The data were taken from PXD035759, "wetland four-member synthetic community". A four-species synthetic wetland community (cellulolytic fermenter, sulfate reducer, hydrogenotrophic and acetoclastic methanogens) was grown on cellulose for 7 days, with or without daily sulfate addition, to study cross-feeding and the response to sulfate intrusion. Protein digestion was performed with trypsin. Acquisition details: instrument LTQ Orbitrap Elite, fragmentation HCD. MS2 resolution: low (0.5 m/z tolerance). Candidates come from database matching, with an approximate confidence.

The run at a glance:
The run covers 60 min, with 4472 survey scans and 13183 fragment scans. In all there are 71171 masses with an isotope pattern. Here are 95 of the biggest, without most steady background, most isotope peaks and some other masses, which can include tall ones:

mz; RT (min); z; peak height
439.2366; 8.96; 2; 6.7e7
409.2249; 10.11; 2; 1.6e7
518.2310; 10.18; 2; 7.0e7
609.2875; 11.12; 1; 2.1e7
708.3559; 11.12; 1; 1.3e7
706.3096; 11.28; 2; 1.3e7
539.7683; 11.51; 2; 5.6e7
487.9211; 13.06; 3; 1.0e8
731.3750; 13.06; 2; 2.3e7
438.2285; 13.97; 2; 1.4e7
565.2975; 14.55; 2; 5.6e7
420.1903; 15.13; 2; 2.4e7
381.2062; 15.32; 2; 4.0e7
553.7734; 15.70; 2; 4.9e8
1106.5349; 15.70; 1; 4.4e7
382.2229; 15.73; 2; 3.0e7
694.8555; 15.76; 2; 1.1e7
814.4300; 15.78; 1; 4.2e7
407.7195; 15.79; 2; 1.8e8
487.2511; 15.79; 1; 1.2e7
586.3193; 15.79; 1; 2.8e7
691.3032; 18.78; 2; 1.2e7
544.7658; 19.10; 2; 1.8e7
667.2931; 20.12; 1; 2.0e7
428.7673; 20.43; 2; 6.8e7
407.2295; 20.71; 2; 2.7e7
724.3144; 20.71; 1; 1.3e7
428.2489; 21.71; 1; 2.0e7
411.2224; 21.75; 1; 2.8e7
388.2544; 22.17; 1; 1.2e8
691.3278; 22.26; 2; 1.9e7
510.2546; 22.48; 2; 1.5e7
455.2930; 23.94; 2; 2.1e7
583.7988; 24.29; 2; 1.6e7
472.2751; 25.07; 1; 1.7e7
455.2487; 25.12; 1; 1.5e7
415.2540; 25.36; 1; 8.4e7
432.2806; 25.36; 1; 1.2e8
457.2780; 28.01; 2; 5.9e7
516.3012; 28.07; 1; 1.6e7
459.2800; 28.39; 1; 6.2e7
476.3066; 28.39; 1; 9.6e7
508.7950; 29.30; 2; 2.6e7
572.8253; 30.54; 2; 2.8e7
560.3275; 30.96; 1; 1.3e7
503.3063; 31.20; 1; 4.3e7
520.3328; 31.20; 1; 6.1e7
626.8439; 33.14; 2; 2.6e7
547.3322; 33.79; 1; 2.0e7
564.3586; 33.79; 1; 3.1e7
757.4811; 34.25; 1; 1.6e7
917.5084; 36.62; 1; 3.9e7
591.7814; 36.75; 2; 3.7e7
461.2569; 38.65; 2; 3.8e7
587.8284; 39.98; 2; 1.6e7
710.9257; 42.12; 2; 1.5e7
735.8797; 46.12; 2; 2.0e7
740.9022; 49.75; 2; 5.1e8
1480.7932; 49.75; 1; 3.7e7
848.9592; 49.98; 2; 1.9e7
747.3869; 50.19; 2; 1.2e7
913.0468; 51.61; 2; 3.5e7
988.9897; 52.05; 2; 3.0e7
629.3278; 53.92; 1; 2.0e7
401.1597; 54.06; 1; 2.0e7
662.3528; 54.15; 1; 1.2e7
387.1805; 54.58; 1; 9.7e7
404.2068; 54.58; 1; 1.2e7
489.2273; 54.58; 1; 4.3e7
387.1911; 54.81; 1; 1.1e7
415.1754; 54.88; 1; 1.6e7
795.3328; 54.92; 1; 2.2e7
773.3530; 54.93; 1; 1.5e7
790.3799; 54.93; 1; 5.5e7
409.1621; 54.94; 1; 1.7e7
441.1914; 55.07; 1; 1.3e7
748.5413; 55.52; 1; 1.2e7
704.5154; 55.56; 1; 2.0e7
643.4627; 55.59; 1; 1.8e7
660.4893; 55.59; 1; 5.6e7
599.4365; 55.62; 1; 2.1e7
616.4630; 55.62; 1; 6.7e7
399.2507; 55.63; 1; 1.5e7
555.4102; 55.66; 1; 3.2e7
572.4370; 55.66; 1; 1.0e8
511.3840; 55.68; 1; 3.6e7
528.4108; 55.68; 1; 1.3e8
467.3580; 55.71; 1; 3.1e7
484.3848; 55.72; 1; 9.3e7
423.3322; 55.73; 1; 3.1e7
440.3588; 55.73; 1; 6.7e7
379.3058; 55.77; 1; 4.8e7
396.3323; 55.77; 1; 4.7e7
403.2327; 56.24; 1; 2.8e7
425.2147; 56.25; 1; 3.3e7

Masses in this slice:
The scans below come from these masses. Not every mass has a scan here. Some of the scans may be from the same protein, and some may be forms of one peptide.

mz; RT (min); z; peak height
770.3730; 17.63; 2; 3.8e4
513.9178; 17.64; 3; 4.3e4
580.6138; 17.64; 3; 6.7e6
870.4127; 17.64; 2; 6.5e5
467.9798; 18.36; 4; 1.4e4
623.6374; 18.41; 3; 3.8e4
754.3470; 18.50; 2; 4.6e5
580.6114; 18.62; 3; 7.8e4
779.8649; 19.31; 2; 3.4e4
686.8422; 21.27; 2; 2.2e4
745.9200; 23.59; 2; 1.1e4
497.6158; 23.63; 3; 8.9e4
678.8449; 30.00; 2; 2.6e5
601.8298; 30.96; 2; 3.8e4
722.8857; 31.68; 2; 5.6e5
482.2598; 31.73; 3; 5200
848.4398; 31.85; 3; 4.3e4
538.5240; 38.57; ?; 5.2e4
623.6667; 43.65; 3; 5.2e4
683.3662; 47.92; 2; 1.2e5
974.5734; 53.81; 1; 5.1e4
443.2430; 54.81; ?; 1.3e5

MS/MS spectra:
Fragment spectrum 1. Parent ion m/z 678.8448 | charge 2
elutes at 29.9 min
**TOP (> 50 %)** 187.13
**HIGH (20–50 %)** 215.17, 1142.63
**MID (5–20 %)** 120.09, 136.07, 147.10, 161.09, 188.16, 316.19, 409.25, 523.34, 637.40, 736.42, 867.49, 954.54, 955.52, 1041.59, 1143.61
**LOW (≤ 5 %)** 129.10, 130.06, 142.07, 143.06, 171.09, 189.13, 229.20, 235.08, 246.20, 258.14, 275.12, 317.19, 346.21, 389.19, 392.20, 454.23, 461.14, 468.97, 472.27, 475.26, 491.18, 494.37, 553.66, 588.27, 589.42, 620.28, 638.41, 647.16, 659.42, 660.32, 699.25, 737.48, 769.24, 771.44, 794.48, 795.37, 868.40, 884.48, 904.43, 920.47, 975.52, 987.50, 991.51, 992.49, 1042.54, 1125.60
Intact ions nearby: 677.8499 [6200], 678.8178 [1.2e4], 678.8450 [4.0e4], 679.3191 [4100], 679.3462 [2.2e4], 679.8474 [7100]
Peak identities:
147.10,y1 +K
246.20,y2 +V
409.25,y3 +Y
523.34,y4 +N
637.40,y5 +N
736.42,y6 +V
867.49,y7 +M
954.54,y8 +S
1041.59,y9 +S
1142.63,y10 +T
215.17,b2 +TI
316.19,b3 +T
129.10,y1-H2O
229.20,y2-NH3
1125.60,y10-NH3
472.27,b5-H2O
187.13,a2
920.47,a9
136.07,immonium Y
638.41,y5 13C
737.48,y6 13C
868.40,y7 13C
955.52,y8 13C
1042.54,y9 13C
1143.61,y10 13C
Call: TITSSMVNNYVK [99%]
Source protein: DUF1836 domain-containing protein (Ccel_3211, B8I0U5)

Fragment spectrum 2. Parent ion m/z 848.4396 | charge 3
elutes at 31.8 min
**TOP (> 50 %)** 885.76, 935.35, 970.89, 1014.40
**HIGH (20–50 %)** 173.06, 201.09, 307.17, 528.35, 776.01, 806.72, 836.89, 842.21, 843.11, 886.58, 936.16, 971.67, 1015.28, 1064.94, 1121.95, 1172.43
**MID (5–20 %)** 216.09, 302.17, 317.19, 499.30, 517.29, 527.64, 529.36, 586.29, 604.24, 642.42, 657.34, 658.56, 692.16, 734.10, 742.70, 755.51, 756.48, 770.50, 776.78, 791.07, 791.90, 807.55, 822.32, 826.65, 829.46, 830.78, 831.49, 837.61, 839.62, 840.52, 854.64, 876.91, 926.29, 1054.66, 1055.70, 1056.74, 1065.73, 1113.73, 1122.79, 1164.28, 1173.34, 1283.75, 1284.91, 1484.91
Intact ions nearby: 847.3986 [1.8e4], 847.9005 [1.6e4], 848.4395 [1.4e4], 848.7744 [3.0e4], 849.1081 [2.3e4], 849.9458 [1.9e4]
Peak identities:
216.09,y3 2+ +QRK
528.35,y4 +P
755.51,y6 +NL
854.64,y7 +V
1054.66,y9 +SI
1283.75,y11 +ND
642.42,y11 2+
692.16,y12 2+ +V
742.70,y13 2+ +T
806.72,y15 2+ +GA
842.21,y16 2+ +A
885.76,y17 2+ +S
935.35,y18 2+ +V
970.89,y19 2+ +A
1014.40,y20 2+ +S
1064.94,y21 2+ +T
1121.95,y22 2+ +N
1172.43,y23 2+ +T
201.09,b2 +AE
302.17,b3 +T
517.29,b5 +NT
604.24,b6 +S
837.61,y7-NH3
1055.70,y21-H2O 2+
499.30,b5-H2O
586.29,b6-H2O
657.34,b7-H2O
173.06,a2
529.36,y4 13C
1284.91,y11 13C
Call: AETNTSAVSAGATVNDSIVNLPQRK [99%]
Source protein: Transcription termination factor Rho (rho, B8I1N0)

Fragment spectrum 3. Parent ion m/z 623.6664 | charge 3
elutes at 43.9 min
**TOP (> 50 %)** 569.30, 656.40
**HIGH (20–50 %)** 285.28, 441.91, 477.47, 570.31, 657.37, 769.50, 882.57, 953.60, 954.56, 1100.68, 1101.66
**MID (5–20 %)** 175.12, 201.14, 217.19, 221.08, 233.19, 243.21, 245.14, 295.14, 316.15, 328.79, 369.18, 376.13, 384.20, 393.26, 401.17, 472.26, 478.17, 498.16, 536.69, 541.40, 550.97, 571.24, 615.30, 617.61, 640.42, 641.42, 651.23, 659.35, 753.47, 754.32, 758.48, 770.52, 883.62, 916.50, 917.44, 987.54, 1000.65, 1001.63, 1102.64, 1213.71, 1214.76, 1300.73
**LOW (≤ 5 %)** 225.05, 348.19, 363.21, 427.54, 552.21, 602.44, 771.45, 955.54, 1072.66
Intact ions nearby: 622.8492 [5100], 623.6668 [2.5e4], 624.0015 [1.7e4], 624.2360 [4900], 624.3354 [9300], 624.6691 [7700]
Peak identities:
175.12,y1 +R
401.17,y3 +PE
201.14,y3 2+
472.26,y4 +A
569.30,y5 +P
285.28,y5 2+
656.40,y6 +S
328.79,y6 2+
769.50,y7 +L
916.50,y8 +F
987.54,y9 +A
615.30,y11 2+ +IE
541.40,b5
640.42,b6 +V
753.47,b7 +I
882.57,b8 +E
441.91,b8 2+
953.60,b9 +A
477.47,b9 2+
1100.68,b10 +F
550.97,b10 2+
1213.71,b11 +L
1300.73,b12 +S
651.23,b12 2+
384.20,y3-NH3
570.31,y5 13C
657.37,y6 13C
754.32,b7 13C
770.52,y7 13C
883.62,b8 13C
917.44,y8 13C
954.56,b9 13C
1101.66,b10 13C
1214.76,b11 13C
Call: ASRPEVIEAFLSPAPER [99%]
Source protein: [acyl-carrier-protein] S-malonyltransferase (Ccel_0854, B8I8J3)

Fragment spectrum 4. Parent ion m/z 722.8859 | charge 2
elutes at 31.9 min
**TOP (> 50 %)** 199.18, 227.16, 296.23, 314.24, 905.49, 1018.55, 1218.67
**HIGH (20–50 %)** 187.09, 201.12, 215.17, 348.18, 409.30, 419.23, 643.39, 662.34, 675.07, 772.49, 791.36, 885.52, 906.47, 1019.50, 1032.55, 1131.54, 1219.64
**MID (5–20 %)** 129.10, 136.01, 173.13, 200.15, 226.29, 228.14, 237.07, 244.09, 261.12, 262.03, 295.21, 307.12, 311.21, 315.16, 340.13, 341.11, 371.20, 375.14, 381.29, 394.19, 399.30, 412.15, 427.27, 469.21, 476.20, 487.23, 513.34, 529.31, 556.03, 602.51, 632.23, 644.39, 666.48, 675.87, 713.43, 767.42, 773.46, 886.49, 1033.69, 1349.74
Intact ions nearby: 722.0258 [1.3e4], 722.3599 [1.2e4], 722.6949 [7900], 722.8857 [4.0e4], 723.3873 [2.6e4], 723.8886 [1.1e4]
Peak identities:
261.12,y2 +NK
348.18,y3 +S
419.23,y4 +A
662.34,y6 +NE
791.36,y7 +E
905.49,y8 +N
1018.55,y9 +L
1131.54,y10 +L
1218.67,y11 +S
666.48,y12 2+ +L
227.16,b2 +IL
314.24,b3 +S
427.27,b4 +L
129.10,y1-H2O
296.23,b3-H2O
409.30,b4-H2O
199.18,a2
399.30,a4
906.47,y8 13C
1019.50,y9 13C
1219.64,y11 13C
Call: ILSLLNENEASNK [99%]
Source protein: DUF1836 domain-containing protein (Ccel_3211, B8I0U5)

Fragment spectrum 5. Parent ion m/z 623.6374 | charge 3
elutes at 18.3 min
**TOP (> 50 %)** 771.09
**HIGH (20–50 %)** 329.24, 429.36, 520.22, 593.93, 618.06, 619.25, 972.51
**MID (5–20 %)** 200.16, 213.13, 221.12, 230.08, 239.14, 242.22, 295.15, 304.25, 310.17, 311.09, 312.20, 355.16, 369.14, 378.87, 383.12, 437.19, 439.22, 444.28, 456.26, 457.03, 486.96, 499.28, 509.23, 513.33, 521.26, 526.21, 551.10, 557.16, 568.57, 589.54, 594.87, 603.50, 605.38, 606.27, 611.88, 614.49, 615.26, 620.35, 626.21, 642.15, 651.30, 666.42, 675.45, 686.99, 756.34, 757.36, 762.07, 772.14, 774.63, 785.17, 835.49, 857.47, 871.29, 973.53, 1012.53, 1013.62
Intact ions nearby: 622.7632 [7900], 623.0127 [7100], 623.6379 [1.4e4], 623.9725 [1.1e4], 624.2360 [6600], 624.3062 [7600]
Peak identities:
304.25,y2 +ER
520.22,y4 +SE
310.17,y5 2+ +V
756.34,y6 +H
378.87,y6 2+
857.47,y7 +T
429.36,y7 2+
972.51,y8 +D
486.96,y8 2+
593.93,y10 2+ +TI
651.30,y11 2+ +N(+0.98)
686.99,y12 2+ +A
771.09,y14 2+ +PA
835.49,y15 2+ +E
871.29,y16 2+ +A
200.16,b2 +KA
329.24,b3 +E
1012.53,b10
626.21,b12 2+ +TH
675.45,b13 2+ +V
774.63,b15-H2O 2+
666.42,b7-NH3 or b13-H2O 2+
618.06,precursor-H2O 3+
521.26,y4 13C
757.36,y6 13C
973.53,y8 13C
1013.62,b10 13C
Call: KAEPAAN(+0.98)TIDTHVSEER [98%]
Source protein: Transcription termination factor Rho (rho, B8I1N0)

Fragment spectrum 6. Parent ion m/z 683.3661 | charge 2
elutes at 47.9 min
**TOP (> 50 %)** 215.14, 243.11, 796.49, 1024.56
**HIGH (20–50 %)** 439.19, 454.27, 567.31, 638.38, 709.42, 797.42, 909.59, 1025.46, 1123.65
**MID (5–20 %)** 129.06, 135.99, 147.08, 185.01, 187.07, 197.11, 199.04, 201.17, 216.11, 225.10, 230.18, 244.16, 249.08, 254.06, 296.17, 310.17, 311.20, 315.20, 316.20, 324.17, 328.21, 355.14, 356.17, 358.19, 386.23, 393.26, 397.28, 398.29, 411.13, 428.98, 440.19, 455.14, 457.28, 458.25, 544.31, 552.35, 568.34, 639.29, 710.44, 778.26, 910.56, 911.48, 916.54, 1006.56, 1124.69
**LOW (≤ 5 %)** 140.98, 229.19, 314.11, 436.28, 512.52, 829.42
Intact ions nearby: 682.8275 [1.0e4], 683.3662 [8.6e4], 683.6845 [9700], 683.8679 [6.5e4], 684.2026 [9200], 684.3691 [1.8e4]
Peak identities:
147.08,y1 +K
310.17,y2 +Y
397.28,y3 +S
454.27,y4 +G
567.31,y5 +L
638.38,y6 +A
709.42,y7 +A
355.14,y7 2+
796.49,y8 +S
909.59,y9 +L
1024.56,y10 +D
1123.65,y11 +V
243.11,b2 +EL
457.28,b4 +VD
129.06,y1-H2O
436.28,y4-H2O
1006.56,y10-H2O
225.10,b2-H2O
324.17,b3-H2O
439.19,b4-H2O
552.35,b5-H2O
215.14,a2
314.11,a3
135.99,immonium Y
455.14,y4 13C
568.34,y5 13C
639.29,y6 13C
797.42,y8 13C
910.56,y9 13C
1025.46,y10 13C
1124.69,y11 13C
Call: ELVDLSAALGSYK [99%]
Source protein: DUF1836 domain-containing protein (Ccel_3211, B8I0U5)

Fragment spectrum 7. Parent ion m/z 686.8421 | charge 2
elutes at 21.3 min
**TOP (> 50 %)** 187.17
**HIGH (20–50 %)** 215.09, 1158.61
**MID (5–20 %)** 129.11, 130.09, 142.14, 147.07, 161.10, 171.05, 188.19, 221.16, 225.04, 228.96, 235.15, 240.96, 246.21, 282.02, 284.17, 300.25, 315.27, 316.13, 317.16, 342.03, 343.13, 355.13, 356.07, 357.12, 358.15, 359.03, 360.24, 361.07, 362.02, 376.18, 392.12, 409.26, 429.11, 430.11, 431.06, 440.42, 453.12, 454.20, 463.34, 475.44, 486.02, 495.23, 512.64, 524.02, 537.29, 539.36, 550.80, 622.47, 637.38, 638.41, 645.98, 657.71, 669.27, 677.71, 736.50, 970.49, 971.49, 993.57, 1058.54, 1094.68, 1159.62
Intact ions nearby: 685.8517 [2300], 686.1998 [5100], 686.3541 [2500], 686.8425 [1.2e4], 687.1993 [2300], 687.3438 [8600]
Against scan 1, the neutral mass is about 15.99 Da heavier. The peaks in common include that scan's b2, b3, y1, y2 and y3. Shifted by that mass: that scan's y8 to 970.49, y10 to 1158.61.
Peak identities:
147.07,y1 +K
246.21,y2 +V
409.26,y3 +Y
970.49,y8
486.02,y8 2+
1158.61,y10 +TS
215.09,b2 +TI
316.13,b3 +T
129.11,y1-H2O
187.17,a2
637.38,y5 or b6
736.50,y6 or b7
677.71,precursor-H2O 2+
971.49,y8 13C
1159.62,y10 13C
Call: TITSSM(+15.99)VNNYVK [99%]
Source protein: DUF1836 domain-containing protein (Ccel_3211, B8I0U5)

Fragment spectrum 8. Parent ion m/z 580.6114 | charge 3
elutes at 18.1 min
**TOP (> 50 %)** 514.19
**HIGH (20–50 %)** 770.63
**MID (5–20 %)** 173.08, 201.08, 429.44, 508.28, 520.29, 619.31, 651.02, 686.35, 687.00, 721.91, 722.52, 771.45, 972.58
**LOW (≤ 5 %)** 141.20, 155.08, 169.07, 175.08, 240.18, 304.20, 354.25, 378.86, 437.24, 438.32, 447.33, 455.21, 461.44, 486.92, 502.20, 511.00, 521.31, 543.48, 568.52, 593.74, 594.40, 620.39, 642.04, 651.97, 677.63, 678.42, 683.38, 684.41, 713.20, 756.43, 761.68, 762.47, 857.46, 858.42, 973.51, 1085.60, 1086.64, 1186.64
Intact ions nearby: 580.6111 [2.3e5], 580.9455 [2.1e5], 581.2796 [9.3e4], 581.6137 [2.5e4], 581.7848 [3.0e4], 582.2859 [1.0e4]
Relative to scan 5, the neutral mass is about 129.08 Da lighter. The peaks in common include that scan's y6, y6 2+, y7, y7 2+, y8, y10 2+, y11 2+ and y14 2+.
Peak identities:
304.20,y2 +ER
520.29,y4 +SE
619.31,y5 +V
756.43,y6 +H
378.86,y6 2+
857.46,y7 +T
429.44,y7 2+
972.58,y8 +D
1085.60,y9 +I
543.48,y9 2+
1186.64,y10 +T
593.74,y10 2+
651.02,y11 2+ +N
686.35,y12 2+ +A
721.91,y13 2+ +A
770.63,y14 2+ +P
514.19,y14 3+
201.08,b2 +AE
173.08,a2
508.28,y14-H2O 3+ or y14-NH3 3+
521.31,y4 13C
620.39,y5 13C
858.42,y7 13C
973.51,y8 13C
1086.64,y9 13C
Call: AEPAANTIDTHVSEER [99%]
Source protein: Transcription termination factor Rho (rho, B8I1N0)

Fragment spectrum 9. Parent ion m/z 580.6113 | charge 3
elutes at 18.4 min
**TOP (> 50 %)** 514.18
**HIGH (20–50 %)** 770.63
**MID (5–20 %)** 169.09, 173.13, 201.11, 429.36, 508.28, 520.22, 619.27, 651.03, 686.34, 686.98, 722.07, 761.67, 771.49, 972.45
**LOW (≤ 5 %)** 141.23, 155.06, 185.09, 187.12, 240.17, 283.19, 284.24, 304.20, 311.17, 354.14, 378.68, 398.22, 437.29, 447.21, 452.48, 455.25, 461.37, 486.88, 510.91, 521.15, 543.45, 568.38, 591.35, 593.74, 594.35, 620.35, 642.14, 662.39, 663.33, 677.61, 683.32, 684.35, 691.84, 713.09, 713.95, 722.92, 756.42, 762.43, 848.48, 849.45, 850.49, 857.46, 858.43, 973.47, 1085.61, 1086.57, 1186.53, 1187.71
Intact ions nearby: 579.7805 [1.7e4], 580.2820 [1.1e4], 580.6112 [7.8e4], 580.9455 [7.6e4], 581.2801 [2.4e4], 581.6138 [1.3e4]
The same precursor as scan 8 and at about the same time. Shared peaks include that scan's y9, y9 2+, y10 2+, y11 2+, y12 2+, y13 2+, y14 2+ and y14 3+.
Peak identities:
304.20,y2 +ER
520.22,y4 +SE
619.27,y5 +V
756.42,y6 +H
857.46,y7 +T
429.36,y7 2+
972.45,y8 +D
486.88,y8 2+
1085.61,y9 +I
543.45,y9 2+
593.74,y10 2+ +T
651.03,y11 2+ +N
686.34,y12 2+ +A
722.07,y13 2+ +A
770.63,y14 2+ +P
514.18,y14 3+
201.11,b2 +AE
173.13,a2
521.15,y4 13C
620.35,y5 13C
858.43,y7 13C
973.47,y8 13C
1086.57,y9 13C
Call: AEPAANTIDTHVSEER [99%]
Source protein: Transcription termination factor Rho (rho, B8I1N0)

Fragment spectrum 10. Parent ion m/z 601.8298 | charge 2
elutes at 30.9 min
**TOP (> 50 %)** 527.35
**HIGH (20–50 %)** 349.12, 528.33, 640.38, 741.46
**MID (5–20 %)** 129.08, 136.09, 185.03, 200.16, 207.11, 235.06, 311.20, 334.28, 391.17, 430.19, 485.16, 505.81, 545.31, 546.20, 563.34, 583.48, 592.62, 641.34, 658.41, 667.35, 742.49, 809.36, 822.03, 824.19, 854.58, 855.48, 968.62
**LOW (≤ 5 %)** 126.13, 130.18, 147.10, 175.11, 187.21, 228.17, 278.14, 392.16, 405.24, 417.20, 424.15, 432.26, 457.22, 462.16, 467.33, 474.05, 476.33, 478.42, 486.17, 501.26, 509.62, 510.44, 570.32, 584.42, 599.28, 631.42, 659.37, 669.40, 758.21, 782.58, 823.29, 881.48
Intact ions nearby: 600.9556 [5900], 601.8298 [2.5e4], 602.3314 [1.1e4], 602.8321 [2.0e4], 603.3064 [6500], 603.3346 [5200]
Peak identities:
175.11,y1 +R
430.19,y4 +PTG
527.35,y5 +P
640.38,y6 +I
741.46,y7 +T
854.58,y8 +L
968.62,y9 +N
235.06,b2 +AY
349.12,b3 +N
563.34,b5 +LT
545.31,b5-H2O
658.41,b6-H2O
207.11,a2
592.62,precursor-H2O 2+
136.09,immonium Y
528.33,y5 13C
641.34,y6 13C
742.49,y7 13C
855.48,y8 13C
Call: AYNLTIPPTGR [99%]
Source protein: Transcription termination factor Rho (rho, B8I1N0)

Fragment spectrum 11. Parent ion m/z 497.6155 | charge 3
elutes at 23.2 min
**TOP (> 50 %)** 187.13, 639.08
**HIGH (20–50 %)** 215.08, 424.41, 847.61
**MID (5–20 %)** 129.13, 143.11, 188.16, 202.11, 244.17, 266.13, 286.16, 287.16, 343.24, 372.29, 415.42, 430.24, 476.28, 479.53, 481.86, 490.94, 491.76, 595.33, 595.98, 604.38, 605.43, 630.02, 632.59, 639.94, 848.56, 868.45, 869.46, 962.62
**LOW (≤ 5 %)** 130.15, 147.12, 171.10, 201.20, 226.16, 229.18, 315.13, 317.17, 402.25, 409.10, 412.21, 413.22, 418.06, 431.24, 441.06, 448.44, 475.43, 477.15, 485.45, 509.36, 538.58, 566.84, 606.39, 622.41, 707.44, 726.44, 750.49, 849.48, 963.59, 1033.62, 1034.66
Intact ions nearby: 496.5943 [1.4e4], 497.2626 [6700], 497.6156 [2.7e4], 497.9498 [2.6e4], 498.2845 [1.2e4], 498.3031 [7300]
Peak identities:
147.12,y1 +K
244.17,y2 +P
372.29,y3 +K
509.36,y4 +H
622.41,y5 +L
750.49,y7 +GA
847.61,y8 +P
424.41,y8 2+
962.62,y9 +D
481.86,y9 2+
538.58,y10 2+ +L
566.84,y11 2+ +G
595.33,y12 2+ +G
639.08,y13 2+ +S
215.08,b2 +TL
129.13,y1-H2O
226.16,y2-H2O
604.38,y5-H2O
187.13,a2
848.56,y8 13C
963.59,y9 13C
Call: TLSGGLDPGALHKPK [99%]
Source protein: Transcription termination factor Rho (rho, B8I1N0)

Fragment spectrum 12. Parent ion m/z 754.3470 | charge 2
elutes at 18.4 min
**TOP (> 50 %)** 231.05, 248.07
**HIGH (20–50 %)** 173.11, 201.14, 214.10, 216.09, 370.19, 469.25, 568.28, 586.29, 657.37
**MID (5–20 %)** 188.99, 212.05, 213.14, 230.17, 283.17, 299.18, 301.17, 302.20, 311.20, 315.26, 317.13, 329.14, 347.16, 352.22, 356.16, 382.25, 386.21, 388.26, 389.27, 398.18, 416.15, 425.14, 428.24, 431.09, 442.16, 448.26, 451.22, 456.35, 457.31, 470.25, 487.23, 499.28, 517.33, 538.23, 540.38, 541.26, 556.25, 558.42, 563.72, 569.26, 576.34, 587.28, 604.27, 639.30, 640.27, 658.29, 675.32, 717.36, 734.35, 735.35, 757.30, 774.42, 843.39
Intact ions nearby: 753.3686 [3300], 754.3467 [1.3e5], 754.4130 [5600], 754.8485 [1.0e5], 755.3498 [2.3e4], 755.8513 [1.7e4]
Compared with scan 2, the neutral mass is about 1035.62 Da lighter. Shared peaks include that scan's b2, b3, b5 and b6. Moved by the same mass: that scan's y11 to 248.07 (y2 here).
Peak identities:
248.07,y2 +ND
347.16,y3 +V
448.26,y4 +T
734.35,y8
201.14,b2 +AE
302.20,b3 +T
416.15,b4 +N
517.33,b5 +T
604.27,b6 +S
675.32,b7 +A
774.42,b8 +V
231.05,y2-NH3
329.14,y3-H2O
717.36,y8-NH3
398.18,b4-H2O
499.28,b5-H2O
586.29,b6-H2O
657.37,b7-H2O
843.39,b9-H2O
173.11,a2
735.35,y8 13C
Call: AETNTSAVSAGATVND [99%]
Source protein: Transcription termination factor Rho (rho, B8I1N0)

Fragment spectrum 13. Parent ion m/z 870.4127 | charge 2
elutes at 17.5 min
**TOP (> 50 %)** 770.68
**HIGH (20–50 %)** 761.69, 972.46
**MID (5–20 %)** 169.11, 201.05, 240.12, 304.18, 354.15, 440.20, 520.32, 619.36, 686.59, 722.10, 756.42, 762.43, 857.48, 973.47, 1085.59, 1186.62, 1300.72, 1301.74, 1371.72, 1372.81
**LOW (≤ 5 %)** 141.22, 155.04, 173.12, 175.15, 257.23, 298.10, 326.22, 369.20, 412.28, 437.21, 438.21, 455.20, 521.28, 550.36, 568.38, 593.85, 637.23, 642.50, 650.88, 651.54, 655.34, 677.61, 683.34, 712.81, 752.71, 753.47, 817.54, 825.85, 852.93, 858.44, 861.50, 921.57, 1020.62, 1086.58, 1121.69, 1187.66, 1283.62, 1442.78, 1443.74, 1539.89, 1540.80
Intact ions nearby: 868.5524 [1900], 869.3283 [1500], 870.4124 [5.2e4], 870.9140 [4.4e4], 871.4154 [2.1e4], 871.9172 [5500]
The same neutral mass as scan 9, in a different charge state. Shared peaks include scan 9's y7, y8, y9, y10 2+, y11 2+, y12 2+, y13 2+ and y14 2+.
Peak identities:
175.15,y1 +R
304.18,y2 +E
520.32,y4 +SE
619.36,y5 +V
756.42,y6 +H
857.48,y7 +T
972.46,y8 +D
1085.59,y9 +I
1186.62,y10 +T
593.85,y10 2+
1300.72,y11 +N
650.88,y11 2+
1371.72,y12 +A
686.59,y12 2+
1442.78,y13 +A
722.10,y13 2+
1539.89,y14 +P
770.68,y14 2+
201.05,b2 +AE
298.10,b3 +P
369.20,b4 +A
440.20,b5 +A
655.34,b7 +NT
1283.62,y11-NH3
761.69,y14-H2O 2+
173.12,a2
412.28,a5
861.50,precursor-H2O 2+
521.28,y4 13C
858.44,y7 13C
973.47,y8 13C
1086.58,y9 13C
1187.66,y10 13C
1301.74,y11 13C
1372.81,y12 13C
1443.74,y13 13C
1540.80,y14 13C
Call: AEPAANTIDTHVSEER [99%]
Source protein: Transcription termination factor Rho (rho, B8I1N0)

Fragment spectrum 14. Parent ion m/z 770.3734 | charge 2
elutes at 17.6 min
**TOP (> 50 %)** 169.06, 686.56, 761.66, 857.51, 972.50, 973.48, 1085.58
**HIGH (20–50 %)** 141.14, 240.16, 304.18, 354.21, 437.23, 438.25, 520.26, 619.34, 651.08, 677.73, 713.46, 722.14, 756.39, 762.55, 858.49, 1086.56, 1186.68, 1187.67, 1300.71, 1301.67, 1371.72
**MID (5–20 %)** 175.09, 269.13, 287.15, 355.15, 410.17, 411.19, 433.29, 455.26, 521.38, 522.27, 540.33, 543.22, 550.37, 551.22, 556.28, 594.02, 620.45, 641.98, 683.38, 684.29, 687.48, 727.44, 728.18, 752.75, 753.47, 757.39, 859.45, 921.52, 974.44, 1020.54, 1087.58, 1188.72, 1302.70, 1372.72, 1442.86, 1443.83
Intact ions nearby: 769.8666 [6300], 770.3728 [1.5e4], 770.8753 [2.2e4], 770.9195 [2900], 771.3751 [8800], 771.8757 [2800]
Against scan 13, this peptide measures about 200.08 Da lighter. The two peak together, so the shorter may have broken off the longer in the ion source. Recurring here: scan 13's y10, y10 2+, y11, y11 2+, y12, y12 2+, y13 and y13 2+. Moved by the same mass: that scan's b4 to 169.06 (b2 here), b5 to 240.16 (b3 here), b7 to 455.26 (b5 here).
Peak identities:
175.09,y1 +R
304.18,y2 +E
433.29,y3 +E
520.26,y4 +S
619.34,y5 +V
756.39,y6 +H
857.51,y7 +T
972.50,y8 +D
1085.58,y9 +I
543.22,y9 2+
1186.68,y10 +T
594.02,y10 2+
1300.71,y11 +N
651.08,y11 2+
1371.72,y12 +A
686.56,y12 2+
1442.86,y13 +A
722.14,y13 2+
169.06,b2 +PA
240.16,b3 +A
354.21,b4 +N
455.26,b5 +T
683.38,b7 +ID
921.52,b9 +TH
1020.54,b10 +V
287.15,y2-NH3
641.98,y11-H2O 2+
437.23,b5-H2O
550.37,b6-H2O
141.14,a2
540.33,a6
761.66,precursor-H2O 2+
355.15,b4 13C
521.38,y4 13C
620.45,y5 13C
684.29,b7 13C
757.39,y6 13C
858.49,y7 13C
973.48,y8 13C
1086.56,y9 13C
1187.67,y10 13C
1301.67,y11 13C
1372.72,y12 13C
1443.83,y13 13C
Call: PAANTIDTHVSEER [99%]
Source protein: Transcription termination factor Rho (rho, B8I1N0)

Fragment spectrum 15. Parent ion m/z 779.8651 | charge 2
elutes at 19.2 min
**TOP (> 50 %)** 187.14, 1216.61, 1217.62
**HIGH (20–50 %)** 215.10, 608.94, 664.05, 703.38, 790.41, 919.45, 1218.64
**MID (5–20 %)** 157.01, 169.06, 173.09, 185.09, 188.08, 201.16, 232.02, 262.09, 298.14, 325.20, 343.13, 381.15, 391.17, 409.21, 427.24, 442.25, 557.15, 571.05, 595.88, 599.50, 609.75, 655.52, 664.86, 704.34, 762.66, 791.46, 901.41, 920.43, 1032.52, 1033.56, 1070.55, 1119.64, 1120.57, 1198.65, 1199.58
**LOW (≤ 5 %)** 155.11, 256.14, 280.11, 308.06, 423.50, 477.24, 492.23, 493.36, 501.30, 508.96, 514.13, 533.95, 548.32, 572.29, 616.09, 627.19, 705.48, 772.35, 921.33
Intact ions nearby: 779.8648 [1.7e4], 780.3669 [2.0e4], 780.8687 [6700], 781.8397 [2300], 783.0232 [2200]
Peak identities:
262.09,y2 +N(+0.98)K
391.17,y3 +E
492.23,y4 +T
703.38,y6 +PN
790.41,y7 +S
919.45,y8 +E
1032.52,y9 +I
1119.64,y10 +S
1216.61,y11 +P
608.94,y11 2+
215.10,b2 +DV
343.13,b3 +Q
772.35,y7-H2O
901.41,y8-H2O
1198.65,y11-H2O
664.05,y12-H2O 2+
325.20,b3-H2O
187.14,a2
704.34,y6 13C
791.46,y7 13C
920.43,y8 13C
1033.56,y9 13C
1120.57,y10 13C
1217.62,y11 13C
Call: DVQPSIESPNTEN(+0.98)K [99%]
Source protein: Transcription termination factor Rho (rho, B8I1N0)

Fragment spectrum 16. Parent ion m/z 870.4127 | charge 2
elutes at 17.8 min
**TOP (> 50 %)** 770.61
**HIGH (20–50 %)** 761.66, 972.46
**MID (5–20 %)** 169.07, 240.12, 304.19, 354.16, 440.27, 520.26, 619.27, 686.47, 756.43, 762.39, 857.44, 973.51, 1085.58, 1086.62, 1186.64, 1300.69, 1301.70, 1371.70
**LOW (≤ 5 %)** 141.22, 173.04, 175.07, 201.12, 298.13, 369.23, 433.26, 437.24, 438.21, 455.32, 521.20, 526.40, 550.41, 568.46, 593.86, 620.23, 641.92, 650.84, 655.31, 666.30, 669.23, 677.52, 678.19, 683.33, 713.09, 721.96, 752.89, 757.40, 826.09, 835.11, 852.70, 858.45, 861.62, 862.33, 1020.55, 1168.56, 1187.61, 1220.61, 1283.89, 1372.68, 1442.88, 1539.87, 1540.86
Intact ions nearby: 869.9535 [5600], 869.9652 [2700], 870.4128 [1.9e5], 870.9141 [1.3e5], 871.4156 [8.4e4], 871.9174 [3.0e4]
The same precursor as scan 13 and at about the same time. The peaks in common include scan 13's y10, y11, y11 2+, y12, y12 2+, y13 2+, y14 and y14 2+.
Peak identities:
175.07,y1 +R
304.19,y2 +E
433.26,y3 +E
520.26,y4 +S
619.27,y5 +V
756.43,y6 +H
857.44,y7 +T
972.46,y8 +D
1085.58,y9 +I
1186.64,y10 +T
1300.69,y11 +N
650.84,y11 2+
1371.70,y12 +A
686.47,y12 2+
721.96,y13 2+ +A
1539.87,y14 +P
770.61,y14 2+
835.11,y15 2+ +E
201.12,b2 +AE
298.13,b3 +P
369.23,b4 +A
440.27,b5 +A
655.31,b7 +NT
1220.61,b12
1168.56,y10-H2O
641.92,y11-H2O 2+
761.66,y14-H2O 2+
173.04,a2
861.62,precursor-H2O 2+
521.20,y4 13C
620.23,y5 13C
757.40,y6 13C
858.45,y7 13C
973.51,y8 13C
1086.62,y9 13C
1187.61,y10 13C
1301.70,y11 13C
1372.68,y12 13C
1540.86,y14 13C
Call: AEPAANTIDTHVSEER [99%]
Source protein: Transcription termination factor Rho (rho, B8I1N0)

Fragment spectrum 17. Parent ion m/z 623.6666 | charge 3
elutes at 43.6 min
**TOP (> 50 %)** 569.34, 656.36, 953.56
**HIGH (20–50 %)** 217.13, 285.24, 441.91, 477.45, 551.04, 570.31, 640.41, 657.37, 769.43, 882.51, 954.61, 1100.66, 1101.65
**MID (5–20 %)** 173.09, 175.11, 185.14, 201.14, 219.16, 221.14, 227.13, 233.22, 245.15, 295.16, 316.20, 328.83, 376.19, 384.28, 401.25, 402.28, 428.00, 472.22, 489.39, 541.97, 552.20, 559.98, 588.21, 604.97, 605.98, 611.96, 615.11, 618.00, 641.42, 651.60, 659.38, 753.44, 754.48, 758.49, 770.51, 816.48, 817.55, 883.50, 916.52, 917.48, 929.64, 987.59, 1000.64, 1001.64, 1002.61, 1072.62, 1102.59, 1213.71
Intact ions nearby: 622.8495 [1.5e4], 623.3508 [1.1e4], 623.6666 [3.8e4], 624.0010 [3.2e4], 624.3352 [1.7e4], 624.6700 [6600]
Same precursor as scan 3 and at about the same time. Shared peaks include that scan's y4, y5, y5 2+, y6, y6 2+, y7, y8 and y9.
Peak identities:
175.11,y1 +R
401.25,y3 +PE
201.14,y3 2+
472.22,y4 +A
569.34,y5 +P
285.24,y5 2+
656.36,y6 +S
328.83,y6 2+
769.43,y7 +L
916.52,y8 +F
987.59,y9 +A
640.41,b6
753.44,b7 +I
882.51,b8 +E
441.91,b8 2+
953.56,b9 +A
477.45,b9 2+
1100.66,b10 +F
551.04,b10 2+
1213.71,b11 +L
541.97,b10-H2O 2+
618.00,precursor-H2O 3+
402.28,y3 13C
570.31,y5 13C
641.42,b6 13C
657.37,y6 13C
754.48,b7 13C
770.51,y7 13C
883.50,b8 13C
917.48,y8 13C
954.61,b9 13C
1101.65,b10 13C
Call: ASRPEVIEAFLSPAPER [99%]
Source protein: [acyl-carrier-protein] S-malonyltransferase (Ccel_0854, B8I8J3)

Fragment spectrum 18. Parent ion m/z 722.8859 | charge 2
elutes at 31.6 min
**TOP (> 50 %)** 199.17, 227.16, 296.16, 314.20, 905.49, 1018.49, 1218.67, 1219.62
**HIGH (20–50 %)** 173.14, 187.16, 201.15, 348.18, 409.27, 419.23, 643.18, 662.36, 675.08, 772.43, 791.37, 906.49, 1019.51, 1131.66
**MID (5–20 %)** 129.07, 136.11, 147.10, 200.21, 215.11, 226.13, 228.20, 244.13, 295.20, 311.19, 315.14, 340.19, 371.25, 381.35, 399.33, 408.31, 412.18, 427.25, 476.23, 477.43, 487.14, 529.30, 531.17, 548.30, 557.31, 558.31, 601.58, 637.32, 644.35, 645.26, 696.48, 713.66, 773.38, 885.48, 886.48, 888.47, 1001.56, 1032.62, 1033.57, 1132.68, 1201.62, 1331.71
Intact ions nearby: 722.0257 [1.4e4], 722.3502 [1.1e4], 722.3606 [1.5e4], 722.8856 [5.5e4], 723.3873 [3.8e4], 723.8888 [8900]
Same precursor as scan 4 and at about the same time. Shared peaks include scan 4's y3, y4, y6, y7, y8, y9, y10 and y11.
Peak identities:
147.10,y1 +K
348.18,y3 +SN
419.23,y4 +A
548.30,y5 +E
662.36,y6 +N
791.37,y7 +E
905.49,y8 +N
1018.49,y9 +L
1131.66,y10 +L
1218.67,y11 +S
1331.71,y12 +L
227.16,b2 +IL
314.20,b3 +S
427.25,b4 +L
129.07,y1-H2O
244.13,y2-NH3
1201.62,y11-NH3
296.16,b3-H2O
409.27,b4-H2O
637.32,b6-NH3
199.17,a2
399.33,a4
906.49,y8 13C
1019.51,y9 13C
1132.68,y10 13C
1219.62,y11 13C
Call: ILSLLNENEASNK [99%]
Source protein: DUF1836 domain-containing protein (Ccel_3211, B8I0U5)

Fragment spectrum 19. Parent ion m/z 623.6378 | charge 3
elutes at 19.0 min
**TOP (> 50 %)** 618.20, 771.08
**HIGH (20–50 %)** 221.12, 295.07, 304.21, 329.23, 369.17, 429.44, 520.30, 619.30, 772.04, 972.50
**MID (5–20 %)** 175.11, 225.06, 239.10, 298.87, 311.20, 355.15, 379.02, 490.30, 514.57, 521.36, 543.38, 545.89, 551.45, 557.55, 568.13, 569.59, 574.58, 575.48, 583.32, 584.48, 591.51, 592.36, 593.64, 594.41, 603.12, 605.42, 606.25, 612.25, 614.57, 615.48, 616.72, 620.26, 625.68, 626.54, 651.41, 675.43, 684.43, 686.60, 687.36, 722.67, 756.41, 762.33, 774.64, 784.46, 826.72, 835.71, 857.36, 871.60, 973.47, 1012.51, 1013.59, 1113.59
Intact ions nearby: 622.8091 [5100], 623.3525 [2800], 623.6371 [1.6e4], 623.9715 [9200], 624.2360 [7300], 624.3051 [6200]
Same precursor as scan 5. Recurring here: that scan's y4, y6, y7, y7 2+, y8, y11 2+, y14 2+ and y15 2+.
Peak identities:
175.11,y1 +R
304.21,y2 +E
520.30,y4 +SE
619.30,y5 +V
756.41,y6 +H
857.36,y7 +T
429.44,y7 2+
972.50,y8 +D
543.38,y9 2+ +I
651.41,y11 2+ +N(+0.98)T
722.67,y13 2+ +AA
771.08,y14 2+ +P
514.57,y14 3+
835.71,y15 2+ +E
329.23,b3 +KAE
784.46,b8
1012.51,b10 +ID
1113.59,b11 +T
675.43,b13 2+ +HV
311.20,b3-H2O
774.64,b15-H2O 2+
521.36,y4 13C
620.26,y5 13C
973.47,y8 13C
1013.59,b10 13C
Call: KAEPAAN(+0.98)TIDTHVSEER [95%]
Source protein: Transcription termination factor Rho (rho, B8I1N0)

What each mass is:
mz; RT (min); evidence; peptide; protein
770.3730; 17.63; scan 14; PAANTIDTHVSEER; rho
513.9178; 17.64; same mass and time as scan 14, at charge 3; PAANTIDTHVSEER; rho
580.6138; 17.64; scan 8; AEPAANTIDTHVSEER; rho
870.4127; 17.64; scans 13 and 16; AEPAANTIDTHVSEER; rho
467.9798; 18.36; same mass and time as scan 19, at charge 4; KAEPAAN(+0.98)TIDTHVSEER; rho
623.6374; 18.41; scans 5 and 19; KAEPAAN(+0.98)TIDTHVSEER; rho
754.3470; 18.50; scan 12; AETNTSAVSAGATVND; rho
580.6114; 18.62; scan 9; AEPAANTIDTHVSEER; rho
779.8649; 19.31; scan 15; DVQPSIESPNTEN(+0.98)K; rho
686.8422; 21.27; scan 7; TITSSM(+15.99)VNNYVK; DUF1836 domain-containing protein (B8I0U5)
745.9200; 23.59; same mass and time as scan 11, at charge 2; TLSGGLDPGALHKPK; rho
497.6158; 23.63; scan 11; TLSGGLDPGALHKPK; rho
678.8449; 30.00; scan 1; TITSSMVNNYVK; DUF1836 domain-containing protein (B8I0U5)
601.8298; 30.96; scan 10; AYNLTIPPTGR; rho
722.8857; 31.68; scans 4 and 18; ILSLLNENEASNK; DUF1836 domain-containing protein (B8I0U5)
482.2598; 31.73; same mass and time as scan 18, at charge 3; ILSLLNENEASNK; DUF1836 domain-containing protein (B8I0U5)
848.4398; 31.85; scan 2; AETNTSAVSAGATVNDSIVNLPQRK; rho
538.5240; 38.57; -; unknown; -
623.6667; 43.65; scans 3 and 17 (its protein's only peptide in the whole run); ASRPEVIEAFLSPAPER; [acyl-carrier-protein] S-malonyltransferase (B8I8J3) (rests on one peptide)
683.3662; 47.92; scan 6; ELVDLSAALGSYK; DUF1836 domain-containing protein (B8I0U5)
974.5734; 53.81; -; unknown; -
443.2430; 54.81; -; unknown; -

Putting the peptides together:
- Scans 1, 4, 6, 7 and 18: 3 peptides of DUF1836 domain-containing protein (Ccel_3211, B8I0U5). These scans cover residues 12-24, 61-72 and 179-191 of its 198 residues.
- Scans 2, 5, 8, 9, 10, 11, 12, 13, 14, 15, 16 and 19: 8 peptides of Transcription termination factor Rho (rho, B8I1N0). These scans cover residues 61-77, 167-205 and 535-560 of its 690 residues.